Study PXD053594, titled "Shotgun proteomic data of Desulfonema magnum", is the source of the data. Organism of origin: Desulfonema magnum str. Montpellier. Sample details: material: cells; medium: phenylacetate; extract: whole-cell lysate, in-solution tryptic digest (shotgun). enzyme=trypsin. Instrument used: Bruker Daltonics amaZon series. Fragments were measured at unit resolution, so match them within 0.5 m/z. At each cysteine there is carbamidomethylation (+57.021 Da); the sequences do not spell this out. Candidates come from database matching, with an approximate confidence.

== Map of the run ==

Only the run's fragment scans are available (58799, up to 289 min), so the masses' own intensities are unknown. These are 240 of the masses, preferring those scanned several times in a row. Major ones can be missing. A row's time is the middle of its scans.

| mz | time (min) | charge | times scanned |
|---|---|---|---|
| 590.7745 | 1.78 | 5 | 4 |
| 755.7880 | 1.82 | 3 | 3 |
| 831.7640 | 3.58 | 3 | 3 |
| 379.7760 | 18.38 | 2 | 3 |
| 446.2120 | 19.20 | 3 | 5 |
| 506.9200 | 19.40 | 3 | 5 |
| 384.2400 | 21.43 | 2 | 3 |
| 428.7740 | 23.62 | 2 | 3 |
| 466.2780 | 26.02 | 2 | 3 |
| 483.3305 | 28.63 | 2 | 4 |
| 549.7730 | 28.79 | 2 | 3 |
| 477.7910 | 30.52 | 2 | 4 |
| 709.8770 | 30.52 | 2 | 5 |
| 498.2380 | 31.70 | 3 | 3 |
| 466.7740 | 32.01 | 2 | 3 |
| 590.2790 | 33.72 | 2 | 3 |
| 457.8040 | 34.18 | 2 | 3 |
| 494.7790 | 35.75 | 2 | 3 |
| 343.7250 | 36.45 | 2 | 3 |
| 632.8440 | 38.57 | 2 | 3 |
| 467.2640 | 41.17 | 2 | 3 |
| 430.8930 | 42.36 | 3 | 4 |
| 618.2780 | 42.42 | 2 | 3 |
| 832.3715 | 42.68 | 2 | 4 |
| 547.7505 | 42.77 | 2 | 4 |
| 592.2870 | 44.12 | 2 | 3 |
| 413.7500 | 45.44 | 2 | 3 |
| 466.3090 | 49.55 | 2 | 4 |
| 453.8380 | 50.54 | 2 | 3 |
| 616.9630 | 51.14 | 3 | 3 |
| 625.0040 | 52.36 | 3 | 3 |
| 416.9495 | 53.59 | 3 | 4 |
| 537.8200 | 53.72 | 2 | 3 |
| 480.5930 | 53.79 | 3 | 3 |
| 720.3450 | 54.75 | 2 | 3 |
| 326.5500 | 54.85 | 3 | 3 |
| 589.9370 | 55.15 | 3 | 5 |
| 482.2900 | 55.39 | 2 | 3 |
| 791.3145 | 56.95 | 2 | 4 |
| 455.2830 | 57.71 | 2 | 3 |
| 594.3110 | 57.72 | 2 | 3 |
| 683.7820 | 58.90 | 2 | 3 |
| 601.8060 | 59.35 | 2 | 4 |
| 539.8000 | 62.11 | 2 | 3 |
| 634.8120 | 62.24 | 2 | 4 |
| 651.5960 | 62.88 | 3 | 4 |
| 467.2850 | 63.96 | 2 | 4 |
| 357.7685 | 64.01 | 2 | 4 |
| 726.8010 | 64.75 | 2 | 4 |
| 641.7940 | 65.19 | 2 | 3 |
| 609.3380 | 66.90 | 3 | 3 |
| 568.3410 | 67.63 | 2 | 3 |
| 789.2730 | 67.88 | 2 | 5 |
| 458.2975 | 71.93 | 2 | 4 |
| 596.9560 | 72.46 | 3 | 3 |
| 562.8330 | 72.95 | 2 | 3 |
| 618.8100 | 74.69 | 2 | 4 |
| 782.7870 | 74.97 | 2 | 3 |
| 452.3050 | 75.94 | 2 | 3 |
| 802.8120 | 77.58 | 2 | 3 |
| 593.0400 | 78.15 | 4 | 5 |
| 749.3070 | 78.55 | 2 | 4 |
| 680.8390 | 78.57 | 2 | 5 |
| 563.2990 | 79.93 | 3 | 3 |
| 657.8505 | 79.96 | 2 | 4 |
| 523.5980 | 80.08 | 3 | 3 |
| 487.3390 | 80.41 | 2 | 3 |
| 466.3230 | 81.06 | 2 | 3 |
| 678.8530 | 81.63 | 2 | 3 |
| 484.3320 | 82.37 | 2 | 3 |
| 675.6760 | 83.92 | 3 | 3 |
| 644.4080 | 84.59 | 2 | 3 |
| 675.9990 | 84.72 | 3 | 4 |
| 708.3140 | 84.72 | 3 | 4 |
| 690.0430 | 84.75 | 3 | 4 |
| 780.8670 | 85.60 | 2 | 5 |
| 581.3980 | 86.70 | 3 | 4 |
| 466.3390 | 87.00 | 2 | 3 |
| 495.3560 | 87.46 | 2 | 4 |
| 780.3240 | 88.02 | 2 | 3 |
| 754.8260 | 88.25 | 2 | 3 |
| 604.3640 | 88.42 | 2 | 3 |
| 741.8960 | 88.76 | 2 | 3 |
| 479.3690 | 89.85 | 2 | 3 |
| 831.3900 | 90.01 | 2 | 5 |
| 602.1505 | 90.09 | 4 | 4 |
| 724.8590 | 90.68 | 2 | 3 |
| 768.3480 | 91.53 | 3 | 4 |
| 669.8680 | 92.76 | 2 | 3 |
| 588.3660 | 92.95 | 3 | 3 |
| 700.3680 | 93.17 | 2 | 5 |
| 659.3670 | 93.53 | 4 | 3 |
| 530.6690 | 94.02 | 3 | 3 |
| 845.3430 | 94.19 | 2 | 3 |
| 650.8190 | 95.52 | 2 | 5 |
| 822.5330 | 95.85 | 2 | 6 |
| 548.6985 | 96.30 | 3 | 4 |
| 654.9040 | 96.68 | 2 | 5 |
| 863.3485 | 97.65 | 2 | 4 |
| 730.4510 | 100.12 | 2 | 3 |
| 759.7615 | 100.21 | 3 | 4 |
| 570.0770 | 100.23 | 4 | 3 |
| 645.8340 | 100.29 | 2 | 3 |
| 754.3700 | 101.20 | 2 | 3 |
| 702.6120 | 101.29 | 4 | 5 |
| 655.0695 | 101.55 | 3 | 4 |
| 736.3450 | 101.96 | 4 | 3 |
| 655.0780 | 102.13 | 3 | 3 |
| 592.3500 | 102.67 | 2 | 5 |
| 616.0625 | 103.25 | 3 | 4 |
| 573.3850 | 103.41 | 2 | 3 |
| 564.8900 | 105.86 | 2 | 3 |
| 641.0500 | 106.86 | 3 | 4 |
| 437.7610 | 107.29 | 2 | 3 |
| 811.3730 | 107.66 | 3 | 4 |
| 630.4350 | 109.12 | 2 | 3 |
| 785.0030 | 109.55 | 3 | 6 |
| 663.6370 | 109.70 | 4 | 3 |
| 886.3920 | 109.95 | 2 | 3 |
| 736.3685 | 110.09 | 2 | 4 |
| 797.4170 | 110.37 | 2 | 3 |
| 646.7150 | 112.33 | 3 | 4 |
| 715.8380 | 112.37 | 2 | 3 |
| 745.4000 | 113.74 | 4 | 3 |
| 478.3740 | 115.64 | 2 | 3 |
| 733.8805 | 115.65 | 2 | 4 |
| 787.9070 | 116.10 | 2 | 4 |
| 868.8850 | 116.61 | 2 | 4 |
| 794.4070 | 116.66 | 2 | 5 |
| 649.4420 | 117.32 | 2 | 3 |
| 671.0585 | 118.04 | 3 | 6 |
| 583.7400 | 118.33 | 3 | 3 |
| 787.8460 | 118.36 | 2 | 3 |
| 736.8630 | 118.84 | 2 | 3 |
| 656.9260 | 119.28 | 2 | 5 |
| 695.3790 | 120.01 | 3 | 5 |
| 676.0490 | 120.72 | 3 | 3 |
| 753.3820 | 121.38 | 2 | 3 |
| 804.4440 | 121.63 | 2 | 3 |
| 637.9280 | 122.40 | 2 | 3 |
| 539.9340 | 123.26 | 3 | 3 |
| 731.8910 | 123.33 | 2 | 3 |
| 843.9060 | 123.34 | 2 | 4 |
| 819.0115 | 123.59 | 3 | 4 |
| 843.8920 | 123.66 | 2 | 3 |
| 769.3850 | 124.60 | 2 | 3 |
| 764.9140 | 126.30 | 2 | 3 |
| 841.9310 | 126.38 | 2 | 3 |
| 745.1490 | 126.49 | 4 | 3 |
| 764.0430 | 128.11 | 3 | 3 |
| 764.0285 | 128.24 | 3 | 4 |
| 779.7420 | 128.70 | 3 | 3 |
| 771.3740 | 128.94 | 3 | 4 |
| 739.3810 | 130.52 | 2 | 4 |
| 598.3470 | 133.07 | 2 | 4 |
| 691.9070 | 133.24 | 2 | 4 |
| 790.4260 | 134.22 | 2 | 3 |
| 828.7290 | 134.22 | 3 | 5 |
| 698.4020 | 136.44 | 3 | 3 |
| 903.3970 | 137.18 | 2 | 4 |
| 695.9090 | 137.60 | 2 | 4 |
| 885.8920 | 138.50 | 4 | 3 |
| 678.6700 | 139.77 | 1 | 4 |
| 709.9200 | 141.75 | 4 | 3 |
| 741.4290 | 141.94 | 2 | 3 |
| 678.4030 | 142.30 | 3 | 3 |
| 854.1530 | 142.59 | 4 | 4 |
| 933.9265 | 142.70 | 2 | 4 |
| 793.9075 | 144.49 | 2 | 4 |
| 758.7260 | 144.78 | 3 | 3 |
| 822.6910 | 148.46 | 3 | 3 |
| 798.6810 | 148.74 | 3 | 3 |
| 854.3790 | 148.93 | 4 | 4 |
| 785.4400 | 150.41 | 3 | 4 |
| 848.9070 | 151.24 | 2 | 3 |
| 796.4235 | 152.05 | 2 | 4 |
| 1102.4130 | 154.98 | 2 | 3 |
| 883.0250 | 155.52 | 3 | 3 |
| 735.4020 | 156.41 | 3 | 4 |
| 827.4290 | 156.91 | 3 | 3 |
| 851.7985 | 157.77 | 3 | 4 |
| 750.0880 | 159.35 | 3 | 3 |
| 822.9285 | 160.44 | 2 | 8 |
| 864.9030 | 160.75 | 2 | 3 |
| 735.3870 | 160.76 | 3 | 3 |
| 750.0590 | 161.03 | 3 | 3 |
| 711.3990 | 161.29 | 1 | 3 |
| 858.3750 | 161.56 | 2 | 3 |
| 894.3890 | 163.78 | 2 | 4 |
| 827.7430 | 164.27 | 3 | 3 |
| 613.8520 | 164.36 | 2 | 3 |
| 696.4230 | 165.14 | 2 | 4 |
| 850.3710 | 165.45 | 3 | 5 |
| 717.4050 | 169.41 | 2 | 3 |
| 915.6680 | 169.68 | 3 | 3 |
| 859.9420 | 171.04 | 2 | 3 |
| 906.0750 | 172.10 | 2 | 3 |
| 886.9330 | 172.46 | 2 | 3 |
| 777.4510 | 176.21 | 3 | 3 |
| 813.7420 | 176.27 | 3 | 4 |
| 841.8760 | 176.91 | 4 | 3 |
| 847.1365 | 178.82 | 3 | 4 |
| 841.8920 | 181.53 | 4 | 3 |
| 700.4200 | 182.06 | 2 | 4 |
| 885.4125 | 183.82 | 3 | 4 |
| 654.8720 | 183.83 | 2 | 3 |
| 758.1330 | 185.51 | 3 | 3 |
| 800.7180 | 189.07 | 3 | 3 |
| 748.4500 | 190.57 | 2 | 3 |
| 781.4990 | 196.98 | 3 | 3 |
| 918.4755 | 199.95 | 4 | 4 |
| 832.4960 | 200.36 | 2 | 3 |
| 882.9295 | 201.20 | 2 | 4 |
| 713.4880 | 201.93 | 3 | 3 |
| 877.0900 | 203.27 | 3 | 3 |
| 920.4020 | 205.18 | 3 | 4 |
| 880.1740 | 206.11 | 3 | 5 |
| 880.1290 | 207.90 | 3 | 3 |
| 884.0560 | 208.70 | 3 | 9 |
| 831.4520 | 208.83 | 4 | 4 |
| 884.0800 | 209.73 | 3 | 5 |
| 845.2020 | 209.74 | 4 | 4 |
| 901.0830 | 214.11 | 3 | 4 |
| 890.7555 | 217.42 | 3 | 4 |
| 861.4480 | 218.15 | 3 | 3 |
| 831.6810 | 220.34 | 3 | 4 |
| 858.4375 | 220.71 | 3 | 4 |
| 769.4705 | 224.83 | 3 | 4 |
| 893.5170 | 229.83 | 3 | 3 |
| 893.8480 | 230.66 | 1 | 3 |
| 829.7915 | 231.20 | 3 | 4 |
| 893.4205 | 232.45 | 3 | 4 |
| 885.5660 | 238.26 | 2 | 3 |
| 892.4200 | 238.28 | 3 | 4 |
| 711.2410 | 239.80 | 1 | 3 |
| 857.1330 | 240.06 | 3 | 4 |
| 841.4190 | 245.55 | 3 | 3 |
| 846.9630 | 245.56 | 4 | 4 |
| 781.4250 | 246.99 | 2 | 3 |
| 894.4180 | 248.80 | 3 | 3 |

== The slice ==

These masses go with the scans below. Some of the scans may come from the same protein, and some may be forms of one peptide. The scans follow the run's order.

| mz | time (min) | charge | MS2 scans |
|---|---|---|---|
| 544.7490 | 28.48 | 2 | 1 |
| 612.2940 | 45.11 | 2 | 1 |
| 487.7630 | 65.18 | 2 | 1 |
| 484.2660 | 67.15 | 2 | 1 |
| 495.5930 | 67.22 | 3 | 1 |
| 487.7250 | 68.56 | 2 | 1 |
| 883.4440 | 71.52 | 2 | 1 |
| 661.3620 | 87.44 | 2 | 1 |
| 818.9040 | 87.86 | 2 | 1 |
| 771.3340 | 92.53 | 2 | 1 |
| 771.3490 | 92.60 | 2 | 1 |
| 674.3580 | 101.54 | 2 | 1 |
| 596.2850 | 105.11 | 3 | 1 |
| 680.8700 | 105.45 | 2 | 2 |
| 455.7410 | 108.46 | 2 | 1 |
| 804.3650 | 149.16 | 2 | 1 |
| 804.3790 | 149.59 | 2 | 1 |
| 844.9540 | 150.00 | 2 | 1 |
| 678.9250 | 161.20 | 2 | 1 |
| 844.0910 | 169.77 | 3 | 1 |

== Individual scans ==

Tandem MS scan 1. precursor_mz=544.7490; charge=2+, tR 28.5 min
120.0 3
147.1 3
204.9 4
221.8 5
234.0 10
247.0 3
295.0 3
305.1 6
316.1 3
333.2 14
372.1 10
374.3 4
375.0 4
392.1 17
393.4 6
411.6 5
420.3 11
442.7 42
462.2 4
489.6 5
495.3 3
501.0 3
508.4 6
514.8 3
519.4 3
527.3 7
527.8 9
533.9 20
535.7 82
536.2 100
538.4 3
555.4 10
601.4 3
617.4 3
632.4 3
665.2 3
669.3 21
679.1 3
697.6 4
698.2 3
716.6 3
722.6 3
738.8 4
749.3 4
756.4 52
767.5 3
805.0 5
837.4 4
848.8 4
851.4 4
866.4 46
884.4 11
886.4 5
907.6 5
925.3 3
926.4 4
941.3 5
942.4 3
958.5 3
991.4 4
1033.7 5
Proposed peptide: FGQSNYSASK
Match confidence: 99%
Matched peaks: 535.7: precursor-H2O^2+; 756.4: y7; 442.7: y8^2+; 669.3: y6; 392.1: y4; 333.2: b3; 884.4: y8; 420.3: b4; 555.4: y5; 234.0: y2; 941.3: y9; 837.4: b8-H2O; 374.3: y4-H2O; 147.1: y1; 925.3: b9-NH3; 316.1: b3-NH3

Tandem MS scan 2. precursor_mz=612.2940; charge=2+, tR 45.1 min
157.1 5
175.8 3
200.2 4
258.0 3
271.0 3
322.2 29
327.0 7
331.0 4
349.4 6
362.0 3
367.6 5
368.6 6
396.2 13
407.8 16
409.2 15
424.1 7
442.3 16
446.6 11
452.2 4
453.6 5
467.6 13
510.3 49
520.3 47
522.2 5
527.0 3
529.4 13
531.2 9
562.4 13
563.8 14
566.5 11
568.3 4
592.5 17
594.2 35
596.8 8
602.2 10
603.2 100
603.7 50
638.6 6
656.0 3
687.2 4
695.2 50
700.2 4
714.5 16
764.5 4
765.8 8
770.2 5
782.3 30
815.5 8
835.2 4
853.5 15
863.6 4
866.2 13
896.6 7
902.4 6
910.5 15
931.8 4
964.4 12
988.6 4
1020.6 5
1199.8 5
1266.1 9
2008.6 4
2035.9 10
Proposed peptide: AIEGASGQTSFR
Match confidence: 99%
Matched peaks: 603.2: precursor-H2O^2+; 695.2: y6; 510.3: y4; 520.3: y10^2+; 782.3: y7; 322.2: y2; 442.3: b5; 714.5: b8; 910.5: y9; 409.2: y3; 853.5: y8; 529.4: b6; 815.5: b9; 424.1: b5-H2O; 902.4: b10; 764.5: y7-H2O; 568.3: b7-H2O

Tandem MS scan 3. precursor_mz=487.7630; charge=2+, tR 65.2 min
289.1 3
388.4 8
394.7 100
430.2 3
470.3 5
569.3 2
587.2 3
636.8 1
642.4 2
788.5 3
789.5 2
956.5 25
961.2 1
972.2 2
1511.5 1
Proposed peptide: DAPGFVVNR
Match confidence: 95%
Matched peaks: 394.7: y7^2+; 388.4: y3; 430.2: y8^2+; 788.5: y7; 587.2: b6; 289.1: y2; 789.5: y7 isotope; 569.3: b6-H2O

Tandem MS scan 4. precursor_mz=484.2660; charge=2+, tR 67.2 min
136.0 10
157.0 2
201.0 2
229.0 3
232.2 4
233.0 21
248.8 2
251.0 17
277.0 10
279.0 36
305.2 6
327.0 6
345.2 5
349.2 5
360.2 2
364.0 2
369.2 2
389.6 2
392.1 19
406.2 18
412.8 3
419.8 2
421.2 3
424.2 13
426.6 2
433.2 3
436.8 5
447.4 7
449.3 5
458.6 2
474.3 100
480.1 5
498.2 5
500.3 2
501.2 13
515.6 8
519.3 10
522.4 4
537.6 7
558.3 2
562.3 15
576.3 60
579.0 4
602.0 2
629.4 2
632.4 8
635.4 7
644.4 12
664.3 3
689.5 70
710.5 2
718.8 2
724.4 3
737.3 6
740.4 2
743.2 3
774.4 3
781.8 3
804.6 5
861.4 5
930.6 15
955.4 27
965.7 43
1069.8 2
Proposed peptide: YDIGLTGTK
Match confidence: 99%
Matched peaks: 689.5: y7; 576.3: y6; 279.0: b2; 392.1: b3; 406.2: y4; 562.3: b5; 519.3: y5; 305.2: y3; 449.3: b4; 804.6: y8; 345.2: y7^2+; 421.2: a4; 558.3: y6-H2O

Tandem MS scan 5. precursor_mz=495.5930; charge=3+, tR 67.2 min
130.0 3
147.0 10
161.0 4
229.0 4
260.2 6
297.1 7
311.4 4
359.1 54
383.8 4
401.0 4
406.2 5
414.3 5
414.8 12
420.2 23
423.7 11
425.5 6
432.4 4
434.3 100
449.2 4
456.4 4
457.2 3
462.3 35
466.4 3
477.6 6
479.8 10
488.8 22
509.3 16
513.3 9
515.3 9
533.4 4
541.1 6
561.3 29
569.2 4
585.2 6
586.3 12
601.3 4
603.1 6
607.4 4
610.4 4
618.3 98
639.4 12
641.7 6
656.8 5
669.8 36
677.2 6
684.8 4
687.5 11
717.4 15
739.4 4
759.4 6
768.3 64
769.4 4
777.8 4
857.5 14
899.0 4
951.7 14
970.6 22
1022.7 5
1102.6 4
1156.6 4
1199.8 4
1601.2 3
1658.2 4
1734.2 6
Proposed peptide: KYIAYEVGEDAVK
Match confidence: 99%
Matched peaks: 434.3: b7^2+; 618.3: y6; 768.3: b6; 359.1: y7^2+; 669.8: b12^2+; 462.3: b8^2+; 561.3: y5; 717.4: y7; 639.4: b5; 414.8: y8-H2O^2+; 423.7: y8^2+; 147.0: b2^2+ or y1; 541.1: y10^2+; 414.3: y4-H2O; 769.4: b6 isotope; 432.4: y4; 601.3: y6-NH3

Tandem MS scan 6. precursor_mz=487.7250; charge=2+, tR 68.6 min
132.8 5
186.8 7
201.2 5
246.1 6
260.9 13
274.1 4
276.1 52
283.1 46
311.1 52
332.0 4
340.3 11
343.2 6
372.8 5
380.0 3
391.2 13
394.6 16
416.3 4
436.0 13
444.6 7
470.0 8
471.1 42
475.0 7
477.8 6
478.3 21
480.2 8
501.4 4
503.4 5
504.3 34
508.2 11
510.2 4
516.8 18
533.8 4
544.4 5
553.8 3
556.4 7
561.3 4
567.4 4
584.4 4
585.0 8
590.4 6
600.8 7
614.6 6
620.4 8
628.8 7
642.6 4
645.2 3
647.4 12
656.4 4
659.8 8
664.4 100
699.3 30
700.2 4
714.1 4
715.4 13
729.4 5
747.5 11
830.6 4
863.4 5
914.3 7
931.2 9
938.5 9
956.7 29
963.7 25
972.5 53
Proposed peptide: YFCLDTR
Match confidence: 90%
Matched peaks: 664.4: y5; 311.1: b2; 276.1: y2; 283.1: a2; 471.1: b3; 504.3: y4; 699.3: b5; 391.2: y3; 700.2: b5 isotope

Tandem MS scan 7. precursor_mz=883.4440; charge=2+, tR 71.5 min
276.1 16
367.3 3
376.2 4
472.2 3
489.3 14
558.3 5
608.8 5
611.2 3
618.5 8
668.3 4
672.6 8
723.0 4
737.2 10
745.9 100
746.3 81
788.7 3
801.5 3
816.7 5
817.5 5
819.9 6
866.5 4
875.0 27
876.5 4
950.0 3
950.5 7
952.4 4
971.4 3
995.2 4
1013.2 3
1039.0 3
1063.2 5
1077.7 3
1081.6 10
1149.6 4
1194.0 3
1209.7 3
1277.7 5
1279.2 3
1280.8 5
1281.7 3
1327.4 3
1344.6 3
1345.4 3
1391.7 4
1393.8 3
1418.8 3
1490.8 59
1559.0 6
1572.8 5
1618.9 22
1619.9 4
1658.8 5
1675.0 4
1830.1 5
Proposed peptide: FKPLAQMCTAENVEK
Match confidence: 99%
Matched peaks: 745.9: y13^2+ or b13^2+; 1490.8: y13; 1618.9: y14; 276.1: y2; 489.3: y4; 1081.6: y9; 618.5: y5; 950.5: y8; 1277.7: b11; 1280.8: y11; 1391.7: b12; 1281.7: y11 isotope; 1393.8: y12; 1209.7: y10; 1077.7: b9

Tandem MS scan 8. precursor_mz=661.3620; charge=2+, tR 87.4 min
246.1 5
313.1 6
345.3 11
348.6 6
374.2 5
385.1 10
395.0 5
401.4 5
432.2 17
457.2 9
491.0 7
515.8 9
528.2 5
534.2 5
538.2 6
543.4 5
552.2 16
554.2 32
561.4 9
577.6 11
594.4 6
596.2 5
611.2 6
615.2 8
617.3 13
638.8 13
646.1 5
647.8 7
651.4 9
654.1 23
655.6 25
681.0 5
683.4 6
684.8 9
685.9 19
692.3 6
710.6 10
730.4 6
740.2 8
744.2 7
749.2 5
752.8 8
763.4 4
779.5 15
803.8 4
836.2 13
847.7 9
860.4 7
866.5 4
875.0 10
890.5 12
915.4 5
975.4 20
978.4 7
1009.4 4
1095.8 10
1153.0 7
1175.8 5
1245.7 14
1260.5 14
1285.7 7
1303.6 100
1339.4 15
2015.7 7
Proposed peptide: TLVAASSMESVVK
Match confidence: 99%
Matched peaks: 554.2: y11^2+; 432.2: y4; 779.5: y7; 890.5: b9; 345.3: y3; 385.1: b4; 561.4: y5; 692.3: y6; 246.1: y2; 1175.8: b12; 866.5: y8

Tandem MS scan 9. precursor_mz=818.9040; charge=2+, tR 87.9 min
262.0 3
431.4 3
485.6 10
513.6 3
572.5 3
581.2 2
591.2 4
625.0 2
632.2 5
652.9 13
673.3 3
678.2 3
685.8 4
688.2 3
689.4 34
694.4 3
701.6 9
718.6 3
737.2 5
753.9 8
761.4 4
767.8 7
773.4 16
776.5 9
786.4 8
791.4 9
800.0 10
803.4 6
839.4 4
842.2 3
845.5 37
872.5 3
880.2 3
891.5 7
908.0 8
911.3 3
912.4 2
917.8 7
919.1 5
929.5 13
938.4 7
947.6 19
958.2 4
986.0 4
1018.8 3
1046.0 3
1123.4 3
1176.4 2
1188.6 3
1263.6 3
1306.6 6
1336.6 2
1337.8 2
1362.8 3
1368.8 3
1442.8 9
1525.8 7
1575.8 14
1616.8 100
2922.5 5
Proposed peptide: SLETCSIGVGGDSVVR via the M+1 peak
Match confidence: 99%
Matched peaks: 845.5: y9; 689.4: y7; 947.6: b9; 773.4: b7-H2O; 929.5: b9-H2O; 791.4: b7; 1306.6: y13; 632.2: y6; 591.2: b5; 678.2: b6; 718.6: y14^2+; 1362.8: b14; 431.4: b4; 1188.6: y12-NH3; 1263.6: b13

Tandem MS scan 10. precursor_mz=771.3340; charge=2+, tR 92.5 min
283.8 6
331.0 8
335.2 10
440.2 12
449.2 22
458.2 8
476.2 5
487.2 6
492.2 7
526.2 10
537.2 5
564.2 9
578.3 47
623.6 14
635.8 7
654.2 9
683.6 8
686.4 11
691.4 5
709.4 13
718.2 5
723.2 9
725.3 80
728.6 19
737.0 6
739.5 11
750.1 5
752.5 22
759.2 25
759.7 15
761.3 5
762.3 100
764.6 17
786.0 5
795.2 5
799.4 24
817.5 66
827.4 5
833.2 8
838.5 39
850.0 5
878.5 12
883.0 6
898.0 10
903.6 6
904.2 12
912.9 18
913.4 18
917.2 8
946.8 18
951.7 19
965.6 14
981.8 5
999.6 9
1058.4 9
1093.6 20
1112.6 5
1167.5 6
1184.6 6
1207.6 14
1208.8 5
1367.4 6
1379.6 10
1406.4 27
Proposed peptide: ASDTTDLIFENCR
Match confidence: 99%
Matched peaks: 762.3: precursor-H2O^2+; 725.3: y5; 817.5: b8; 578.3: y4; 838.5: y6; 799.4: b8-H2O; 449.2: y3; 1093.6: b10; 951.7: y7; 1207.6: b11; 686.4: b7-H2O; 335.2: y2; 683.6: y11-H2O^2+; 458.2: b5-H2O; 476.2: b5; 1208.8: b11 isotope

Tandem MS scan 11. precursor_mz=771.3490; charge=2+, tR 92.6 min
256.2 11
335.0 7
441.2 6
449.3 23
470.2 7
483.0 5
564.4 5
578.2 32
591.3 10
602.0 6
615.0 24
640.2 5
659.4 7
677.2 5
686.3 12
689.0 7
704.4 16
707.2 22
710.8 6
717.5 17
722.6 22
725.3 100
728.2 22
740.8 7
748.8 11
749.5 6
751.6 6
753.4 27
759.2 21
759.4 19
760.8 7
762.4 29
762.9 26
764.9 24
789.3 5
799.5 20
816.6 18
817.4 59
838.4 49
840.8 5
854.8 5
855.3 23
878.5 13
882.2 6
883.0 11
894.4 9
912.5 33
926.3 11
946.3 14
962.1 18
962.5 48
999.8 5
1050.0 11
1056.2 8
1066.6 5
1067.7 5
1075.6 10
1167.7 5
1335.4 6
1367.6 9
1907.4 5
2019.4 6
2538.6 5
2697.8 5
The same precursor as scan 10 and at about the same time. Recurring here: scan 10's b8, y2, y3, y4, y5 and y6.
Proposed peptide: ASDTTDLIFENCR
Match confidence: 99%
Matched peaks: 725.3: y5; 817.4: b8; 838.4: y6; 578.2: y4; 762.4: precursor-H2O^2+; 449.3: y3; 707.2: y5-H2O; 799.5: b8-H2O; 704.4: b7; 946.3: b9-H2O; 686.3: b7-H2O; 256.2: b3-H2O; 591.3: b6; 1075.6: b10-H2O; 1367.6: b12; 335.0: y2; 1066.6: y8; 1167.7: y9

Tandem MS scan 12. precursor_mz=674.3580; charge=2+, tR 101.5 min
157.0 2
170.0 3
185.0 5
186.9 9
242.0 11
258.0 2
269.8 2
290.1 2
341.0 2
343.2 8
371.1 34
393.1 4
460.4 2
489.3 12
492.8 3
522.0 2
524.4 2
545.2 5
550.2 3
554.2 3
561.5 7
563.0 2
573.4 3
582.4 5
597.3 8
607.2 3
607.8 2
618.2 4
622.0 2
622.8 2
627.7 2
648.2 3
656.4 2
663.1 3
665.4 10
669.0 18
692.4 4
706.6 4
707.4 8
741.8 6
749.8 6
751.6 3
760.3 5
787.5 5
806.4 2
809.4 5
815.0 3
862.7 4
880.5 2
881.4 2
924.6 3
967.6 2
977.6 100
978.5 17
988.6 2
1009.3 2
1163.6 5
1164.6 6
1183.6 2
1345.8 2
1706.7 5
Proposed peptide: IAGEPGDFTVTLK
Match confidence: 99%
Matched peaks: 977.6: y9; 371.1: b4; 978.5: y9 isotope; 489.3: y9^2+; 242.0: b3; 665.4: precursor-H2O^2+; 561.5: y5; 787.5: b8; 185.0: b2; 1163.6: y11; 582.4: y11^2+; 460.4: y4; 880.5: y8; 1183.6: b12-H2O; 806.4: y7-NH3; 157.0: a2

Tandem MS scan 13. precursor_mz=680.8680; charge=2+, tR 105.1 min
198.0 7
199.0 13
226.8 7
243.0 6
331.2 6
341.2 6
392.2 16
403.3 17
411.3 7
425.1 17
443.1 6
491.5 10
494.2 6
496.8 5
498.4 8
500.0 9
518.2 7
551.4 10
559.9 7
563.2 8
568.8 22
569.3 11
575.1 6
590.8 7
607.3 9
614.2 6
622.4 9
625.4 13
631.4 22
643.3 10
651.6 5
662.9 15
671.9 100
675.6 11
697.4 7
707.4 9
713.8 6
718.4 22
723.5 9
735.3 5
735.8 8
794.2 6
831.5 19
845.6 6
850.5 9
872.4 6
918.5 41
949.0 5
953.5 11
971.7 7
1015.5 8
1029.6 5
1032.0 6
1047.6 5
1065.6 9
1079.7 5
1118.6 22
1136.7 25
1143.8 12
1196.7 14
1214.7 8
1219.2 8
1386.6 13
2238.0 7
Proposed peptide: LESLSLSDLGQAK
Match confidence: 99%
Matched peaks: 671.9: precursor-H2O^2+; 918.5: y9; 631.4: y6; 718.4: y7; 1118.6: y11; 831.5: y8; 403.3: y4; 1196.7: b12-H2O; 625.4: b6-H2O; 1143.8: b11; 643.3: b6; 1015.5: b10; 1214.7: b12; 498.4: y5-H2O; 559.9: y11^2+; 845.6: b8; 243.0: b2; 614.2: y6-NH3

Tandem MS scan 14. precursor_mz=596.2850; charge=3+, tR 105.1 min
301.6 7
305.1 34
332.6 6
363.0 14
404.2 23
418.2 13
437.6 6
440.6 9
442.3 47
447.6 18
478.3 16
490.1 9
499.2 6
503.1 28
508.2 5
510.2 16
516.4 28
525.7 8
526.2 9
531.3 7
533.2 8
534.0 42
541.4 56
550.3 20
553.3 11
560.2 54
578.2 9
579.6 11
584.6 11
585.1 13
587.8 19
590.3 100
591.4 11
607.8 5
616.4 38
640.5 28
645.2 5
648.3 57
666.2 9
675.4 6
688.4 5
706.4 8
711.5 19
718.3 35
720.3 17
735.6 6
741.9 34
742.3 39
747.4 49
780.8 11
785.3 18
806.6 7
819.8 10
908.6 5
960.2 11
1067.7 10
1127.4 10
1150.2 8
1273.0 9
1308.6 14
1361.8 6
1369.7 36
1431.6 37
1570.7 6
Proposed peptide: GAVQCGFCTSGMILSAK
Match confidence: 99%
Matched peaks: 590.3: precursor-H2O^3+; 742.3: b14^2+; 1431.6: y13; 1369.7: b13; 305.1: y3; 516.4: b5; 404.2: y8^2+; 785.3: b15^2+; 720.3: b7; 418.2: y4; 780.8: y14^2+; 1067.7: y10; 440.6: b8^2+; 531.3: y5; 806.6: y8; 499.2: b5-NH3; 607.8: y11^2+

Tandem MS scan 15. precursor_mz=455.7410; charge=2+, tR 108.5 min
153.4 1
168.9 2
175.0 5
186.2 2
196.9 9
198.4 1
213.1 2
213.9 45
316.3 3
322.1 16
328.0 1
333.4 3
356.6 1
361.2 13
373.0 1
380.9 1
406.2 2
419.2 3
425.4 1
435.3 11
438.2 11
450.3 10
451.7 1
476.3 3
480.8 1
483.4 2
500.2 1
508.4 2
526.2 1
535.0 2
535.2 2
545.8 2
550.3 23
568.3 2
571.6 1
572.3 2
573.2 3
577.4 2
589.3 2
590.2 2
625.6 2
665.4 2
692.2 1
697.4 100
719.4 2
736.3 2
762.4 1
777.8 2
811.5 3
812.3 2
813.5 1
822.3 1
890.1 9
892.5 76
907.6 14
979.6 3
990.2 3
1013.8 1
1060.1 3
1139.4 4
Proposed peptide: VNFDIFR
Match confidence: 99%
Matched peaks: 697.4: y5; 213.9: b2; 550.3: y4; 322.1: y2; 361.2: b3; 435.3: y3; 175.0: y1; 811.5: y6; 476.3: b4; 589.3: b5; 736.3: b6; 406.2: y6^2+; 572.3: b5-NH3; 812.3: y6 isotope

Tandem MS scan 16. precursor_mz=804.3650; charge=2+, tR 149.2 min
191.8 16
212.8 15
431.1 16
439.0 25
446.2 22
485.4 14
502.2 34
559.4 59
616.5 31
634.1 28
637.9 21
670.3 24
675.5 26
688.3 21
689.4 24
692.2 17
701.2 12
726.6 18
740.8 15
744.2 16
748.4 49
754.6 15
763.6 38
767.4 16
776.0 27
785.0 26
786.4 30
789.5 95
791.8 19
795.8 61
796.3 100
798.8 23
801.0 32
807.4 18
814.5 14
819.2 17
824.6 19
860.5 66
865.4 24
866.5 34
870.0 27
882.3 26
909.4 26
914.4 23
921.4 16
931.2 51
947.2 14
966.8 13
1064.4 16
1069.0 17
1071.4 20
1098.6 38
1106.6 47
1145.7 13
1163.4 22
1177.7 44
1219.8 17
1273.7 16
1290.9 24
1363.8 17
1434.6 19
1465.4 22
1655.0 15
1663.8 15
Proposed peptide: WMIADMATEIEAAR
Match confidence: 99%
Matched peaks: 796.3: precursor-NH3^2+; 789.5: y7; 860.5: y8; 795.8: precursor-H2O^2+; 559.4: y5; 748.4: b6; 1106.6: y10; 1177.7: y11; 502.2: b4; 1290.9: y12; 446.2: y4; 688.3: y6; 431.1: b3 or y8^2+; 1273.7: y12-NH3 or b11-H2O

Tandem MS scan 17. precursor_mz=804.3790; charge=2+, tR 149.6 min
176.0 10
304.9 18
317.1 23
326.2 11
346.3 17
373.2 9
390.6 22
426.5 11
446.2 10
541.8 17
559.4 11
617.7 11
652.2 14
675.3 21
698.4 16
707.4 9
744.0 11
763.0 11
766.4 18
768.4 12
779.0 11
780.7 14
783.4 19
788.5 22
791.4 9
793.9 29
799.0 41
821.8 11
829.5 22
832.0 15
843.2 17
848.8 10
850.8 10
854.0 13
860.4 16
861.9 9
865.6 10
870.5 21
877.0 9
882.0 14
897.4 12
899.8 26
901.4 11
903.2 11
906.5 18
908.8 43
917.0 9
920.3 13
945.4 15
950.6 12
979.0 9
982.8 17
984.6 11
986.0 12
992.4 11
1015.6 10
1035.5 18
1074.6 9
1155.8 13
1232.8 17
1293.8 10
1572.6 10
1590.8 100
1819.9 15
The same precursor as scan 16 and at about the same time. Shared peaks include that scan's y4, y5 and y8.
Proposed peptide: WMIADMATEIEAAR
Match confidence: 90%
Matched peaks: 317.1: y3; 860.4: y8; 920.3: b8; 559.4: y5; 446.2: y4

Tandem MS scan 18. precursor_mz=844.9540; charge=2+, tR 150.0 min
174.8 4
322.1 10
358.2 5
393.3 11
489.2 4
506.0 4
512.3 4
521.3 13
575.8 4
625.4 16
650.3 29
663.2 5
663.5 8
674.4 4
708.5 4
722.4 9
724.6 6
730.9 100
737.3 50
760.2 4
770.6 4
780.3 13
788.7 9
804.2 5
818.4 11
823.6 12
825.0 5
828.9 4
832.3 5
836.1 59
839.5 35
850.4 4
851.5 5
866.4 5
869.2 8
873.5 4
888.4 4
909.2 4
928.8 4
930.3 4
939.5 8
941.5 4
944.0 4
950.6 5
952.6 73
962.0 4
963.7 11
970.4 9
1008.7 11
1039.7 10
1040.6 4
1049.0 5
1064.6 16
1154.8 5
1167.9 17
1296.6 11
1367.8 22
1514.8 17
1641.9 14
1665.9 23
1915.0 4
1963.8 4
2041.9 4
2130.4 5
Proposed peptide: IDPEGLTLLSEQAFR
Match confidence: 99%
Matched peaks: 730.9: y13^2+; 952.6: b9; 836.1: precursor-H2O^2+; 737.3: y6; 839.5: b8; 650.3: y5; 1367.8: b13; 1514.8: b14; 1064.6: y9; 625.4: b6; 521.3: y4; 963.7: y8; 1296.6: b12; 393.3: y3; 322.1: y2; 1039.7: b10; 788.7: y14^2+; 832.3: y7-H2O; 850.4: y7; 708.5: b7-H2O; 512.3: b5; 1040.6: b10 isotope

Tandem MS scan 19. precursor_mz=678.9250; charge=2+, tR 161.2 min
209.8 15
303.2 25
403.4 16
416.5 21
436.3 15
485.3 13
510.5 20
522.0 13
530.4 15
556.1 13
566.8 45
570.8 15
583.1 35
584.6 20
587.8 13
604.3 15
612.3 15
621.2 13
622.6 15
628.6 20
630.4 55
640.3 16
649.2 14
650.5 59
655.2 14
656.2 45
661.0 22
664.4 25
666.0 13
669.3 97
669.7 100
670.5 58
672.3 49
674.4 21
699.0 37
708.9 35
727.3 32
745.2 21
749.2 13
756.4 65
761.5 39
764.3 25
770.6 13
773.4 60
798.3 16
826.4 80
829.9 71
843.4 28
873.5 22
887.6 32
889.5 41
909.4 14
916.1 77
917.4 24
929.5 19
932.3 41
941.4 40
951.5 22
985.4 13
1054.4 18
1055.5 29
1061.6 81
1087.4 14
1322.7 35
Proposed peptide: KLIGGTVSANLKR
Match confidence: 30%
Matched peaks: 669.7: precursor-H2O^2+; 669.3: b7; 756.4: b8; 941.4: b10; 303.2: y2; 416.5: y3; 1054.4: b11; 530.4: y4; 985.4: y10-NH3

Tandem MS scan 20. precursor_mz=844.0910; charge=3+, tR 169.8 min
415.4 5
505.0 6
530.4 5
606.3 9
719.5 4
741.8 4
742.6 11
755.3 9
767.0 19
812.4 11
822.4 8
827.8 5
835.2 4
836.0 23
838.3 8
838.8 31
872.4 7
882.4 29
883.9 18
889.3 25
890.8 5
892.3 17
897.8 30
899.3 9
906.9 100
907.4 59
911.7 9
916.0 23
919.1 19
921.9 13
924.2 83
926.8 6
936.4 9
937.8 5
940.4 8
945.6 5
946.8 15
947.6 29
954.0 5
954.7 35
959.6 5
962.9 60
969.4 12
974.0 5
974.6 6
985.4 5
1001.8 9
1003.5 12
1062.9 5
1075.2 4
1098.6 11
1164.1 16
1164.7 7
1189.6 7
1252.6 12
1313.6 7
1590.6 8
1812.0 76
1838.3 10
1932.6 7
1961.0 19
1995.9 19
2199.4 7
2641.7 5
Proposed peptide: IAQVGTISANNDETIGNIIAEAMGK
Match confidence: 90%
Matched peaks: 906.9: b18^2+; 924.2: y18^2+; 1812.0: b18; 962.9: b19^2+; 897.8: b18-H2O^2+; 1995.9: b20; 1961.0: y19; 1164.1: b23^2+; 946.8: y9; 1003.5: y10; 742.6: a8; 1098.6: b22^2+ or y11-H2O; 755.3: b15-H2O^2+; 606.3: y6; 838.3: precursor-H2O^3+; 1313.6: b13; 1062.9: b21^2+; 954.0: b19-H2O^2+; 985.4: y10-H2O; 719.5: y7

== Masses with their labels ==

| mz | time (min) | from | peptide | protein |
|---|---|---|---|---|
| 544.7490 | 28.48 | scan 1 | FGQSNYSASK | Beta-ketoacyl-ACP reductase (A0A975BQT5) |
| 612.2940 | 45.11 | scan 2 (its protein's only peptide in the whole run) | AIEGASGQTSFR | Polymerase domain-containing protein (A0A975BFL8) (rests on one peptide) |
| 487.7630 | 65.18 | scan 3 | DAPGFVVNR | enoyl-CoA hydratase (A0A975BPW0) |
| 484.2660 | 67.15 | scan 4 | YDIGLTGTK | hcrC |
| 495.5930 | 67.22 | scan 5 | KYIAYEVGEDAVK | Uncharacterized protein (A0A975BWI1) |
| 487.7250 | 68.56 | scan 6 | YFCLDTR | fumA |
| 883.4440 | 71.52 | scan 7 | FKPLAQMCTAENVEK | enoyl-CoA hydratase (A0A975BPW0) |
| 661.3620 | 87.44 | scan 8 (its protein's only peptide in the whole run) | TLVAASSMESVVK | rplR (rests on one peptide) |
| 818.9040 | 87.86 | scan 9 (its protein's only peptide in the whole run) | SLETCSIGVGGDSVVR via the M+1 peak | Hydantoinase/oxoprolinase (A0A975BUT3) (rests on one peptide) |
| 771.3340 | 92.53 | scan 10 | ASDTTDLIFENCR | bcd |
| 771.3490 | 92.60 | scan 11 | ASDTTDLIFENCR | bcd |
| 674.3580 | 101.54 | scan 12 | IAGEPGDFTVTLK | qmoB |
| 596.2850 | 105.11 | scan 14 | GAVQCGFCTSGMILSAK | hcrC |
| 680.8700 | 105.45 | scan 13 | LESLSLSDLGQAK | groL |
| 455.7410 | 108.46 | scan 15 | VNFDIFR | qmoB |
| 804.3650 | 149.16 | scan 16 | WMIADMATEIEAAR | bcd |
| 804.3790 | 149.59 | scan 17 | WMIADMATEIEAAR | bcd |
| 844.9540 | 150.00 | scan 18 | IDPEGLTLLSEQAFR | fumA |
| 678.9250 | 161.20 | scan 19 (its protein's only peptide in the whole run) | KLIGGTVSANLKR (only a guess) | Heat shock protein, Hsp 70 family and DUF3731 (A0A975BQP0), if the peptide is right (rests on one peptide) |
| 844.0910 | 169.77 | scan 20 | IAQVGTISANNDETIGNIIAEAMGK | groL |

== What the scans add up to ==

- Scans 3 and 7: 2 peptides of enoyl-CoA hydratase (dnm_055620, A0A975BPW0). These scans cover residues 184-192 and 583-597 of its 679 residues.
- Scans 4 and 14: 2 peptides of 4-hydroxybenzoyl-CoA reductase, gamma subunit (hcrC, A0A975BW89). These scans cover residues 30-38 and 96-112 of its 152 residues.
- Scans 6 and 18: 2 peptides of Fumarate hydratase class I (fumA, A0A975BU05). These scans cover residues 40-54 and 291-297 of its 535 residues.
- Scans 10, 11, 16 and 17: 2 peptides of Cyclohex-1-ene-1-carbonyl-CoA dehydrogenase (bcd, A0A975BPD5). These scans cover residues 209-221 and 286-299 of its 387 residues.
- Scans 12 and 15: 2 peptides of Quinone interacting membrane bound oxidoreductase, subunit B (qmoB, A0A975BTP3). These scans cover residues 70-76 and 231-243 of its 778 residues.
- Scans 13 and 20: 2 peptides of Chaperonin GroEL (groL, A0A975BVW0). These scans cover residues 143-167 and 308-320 of its 548 residues.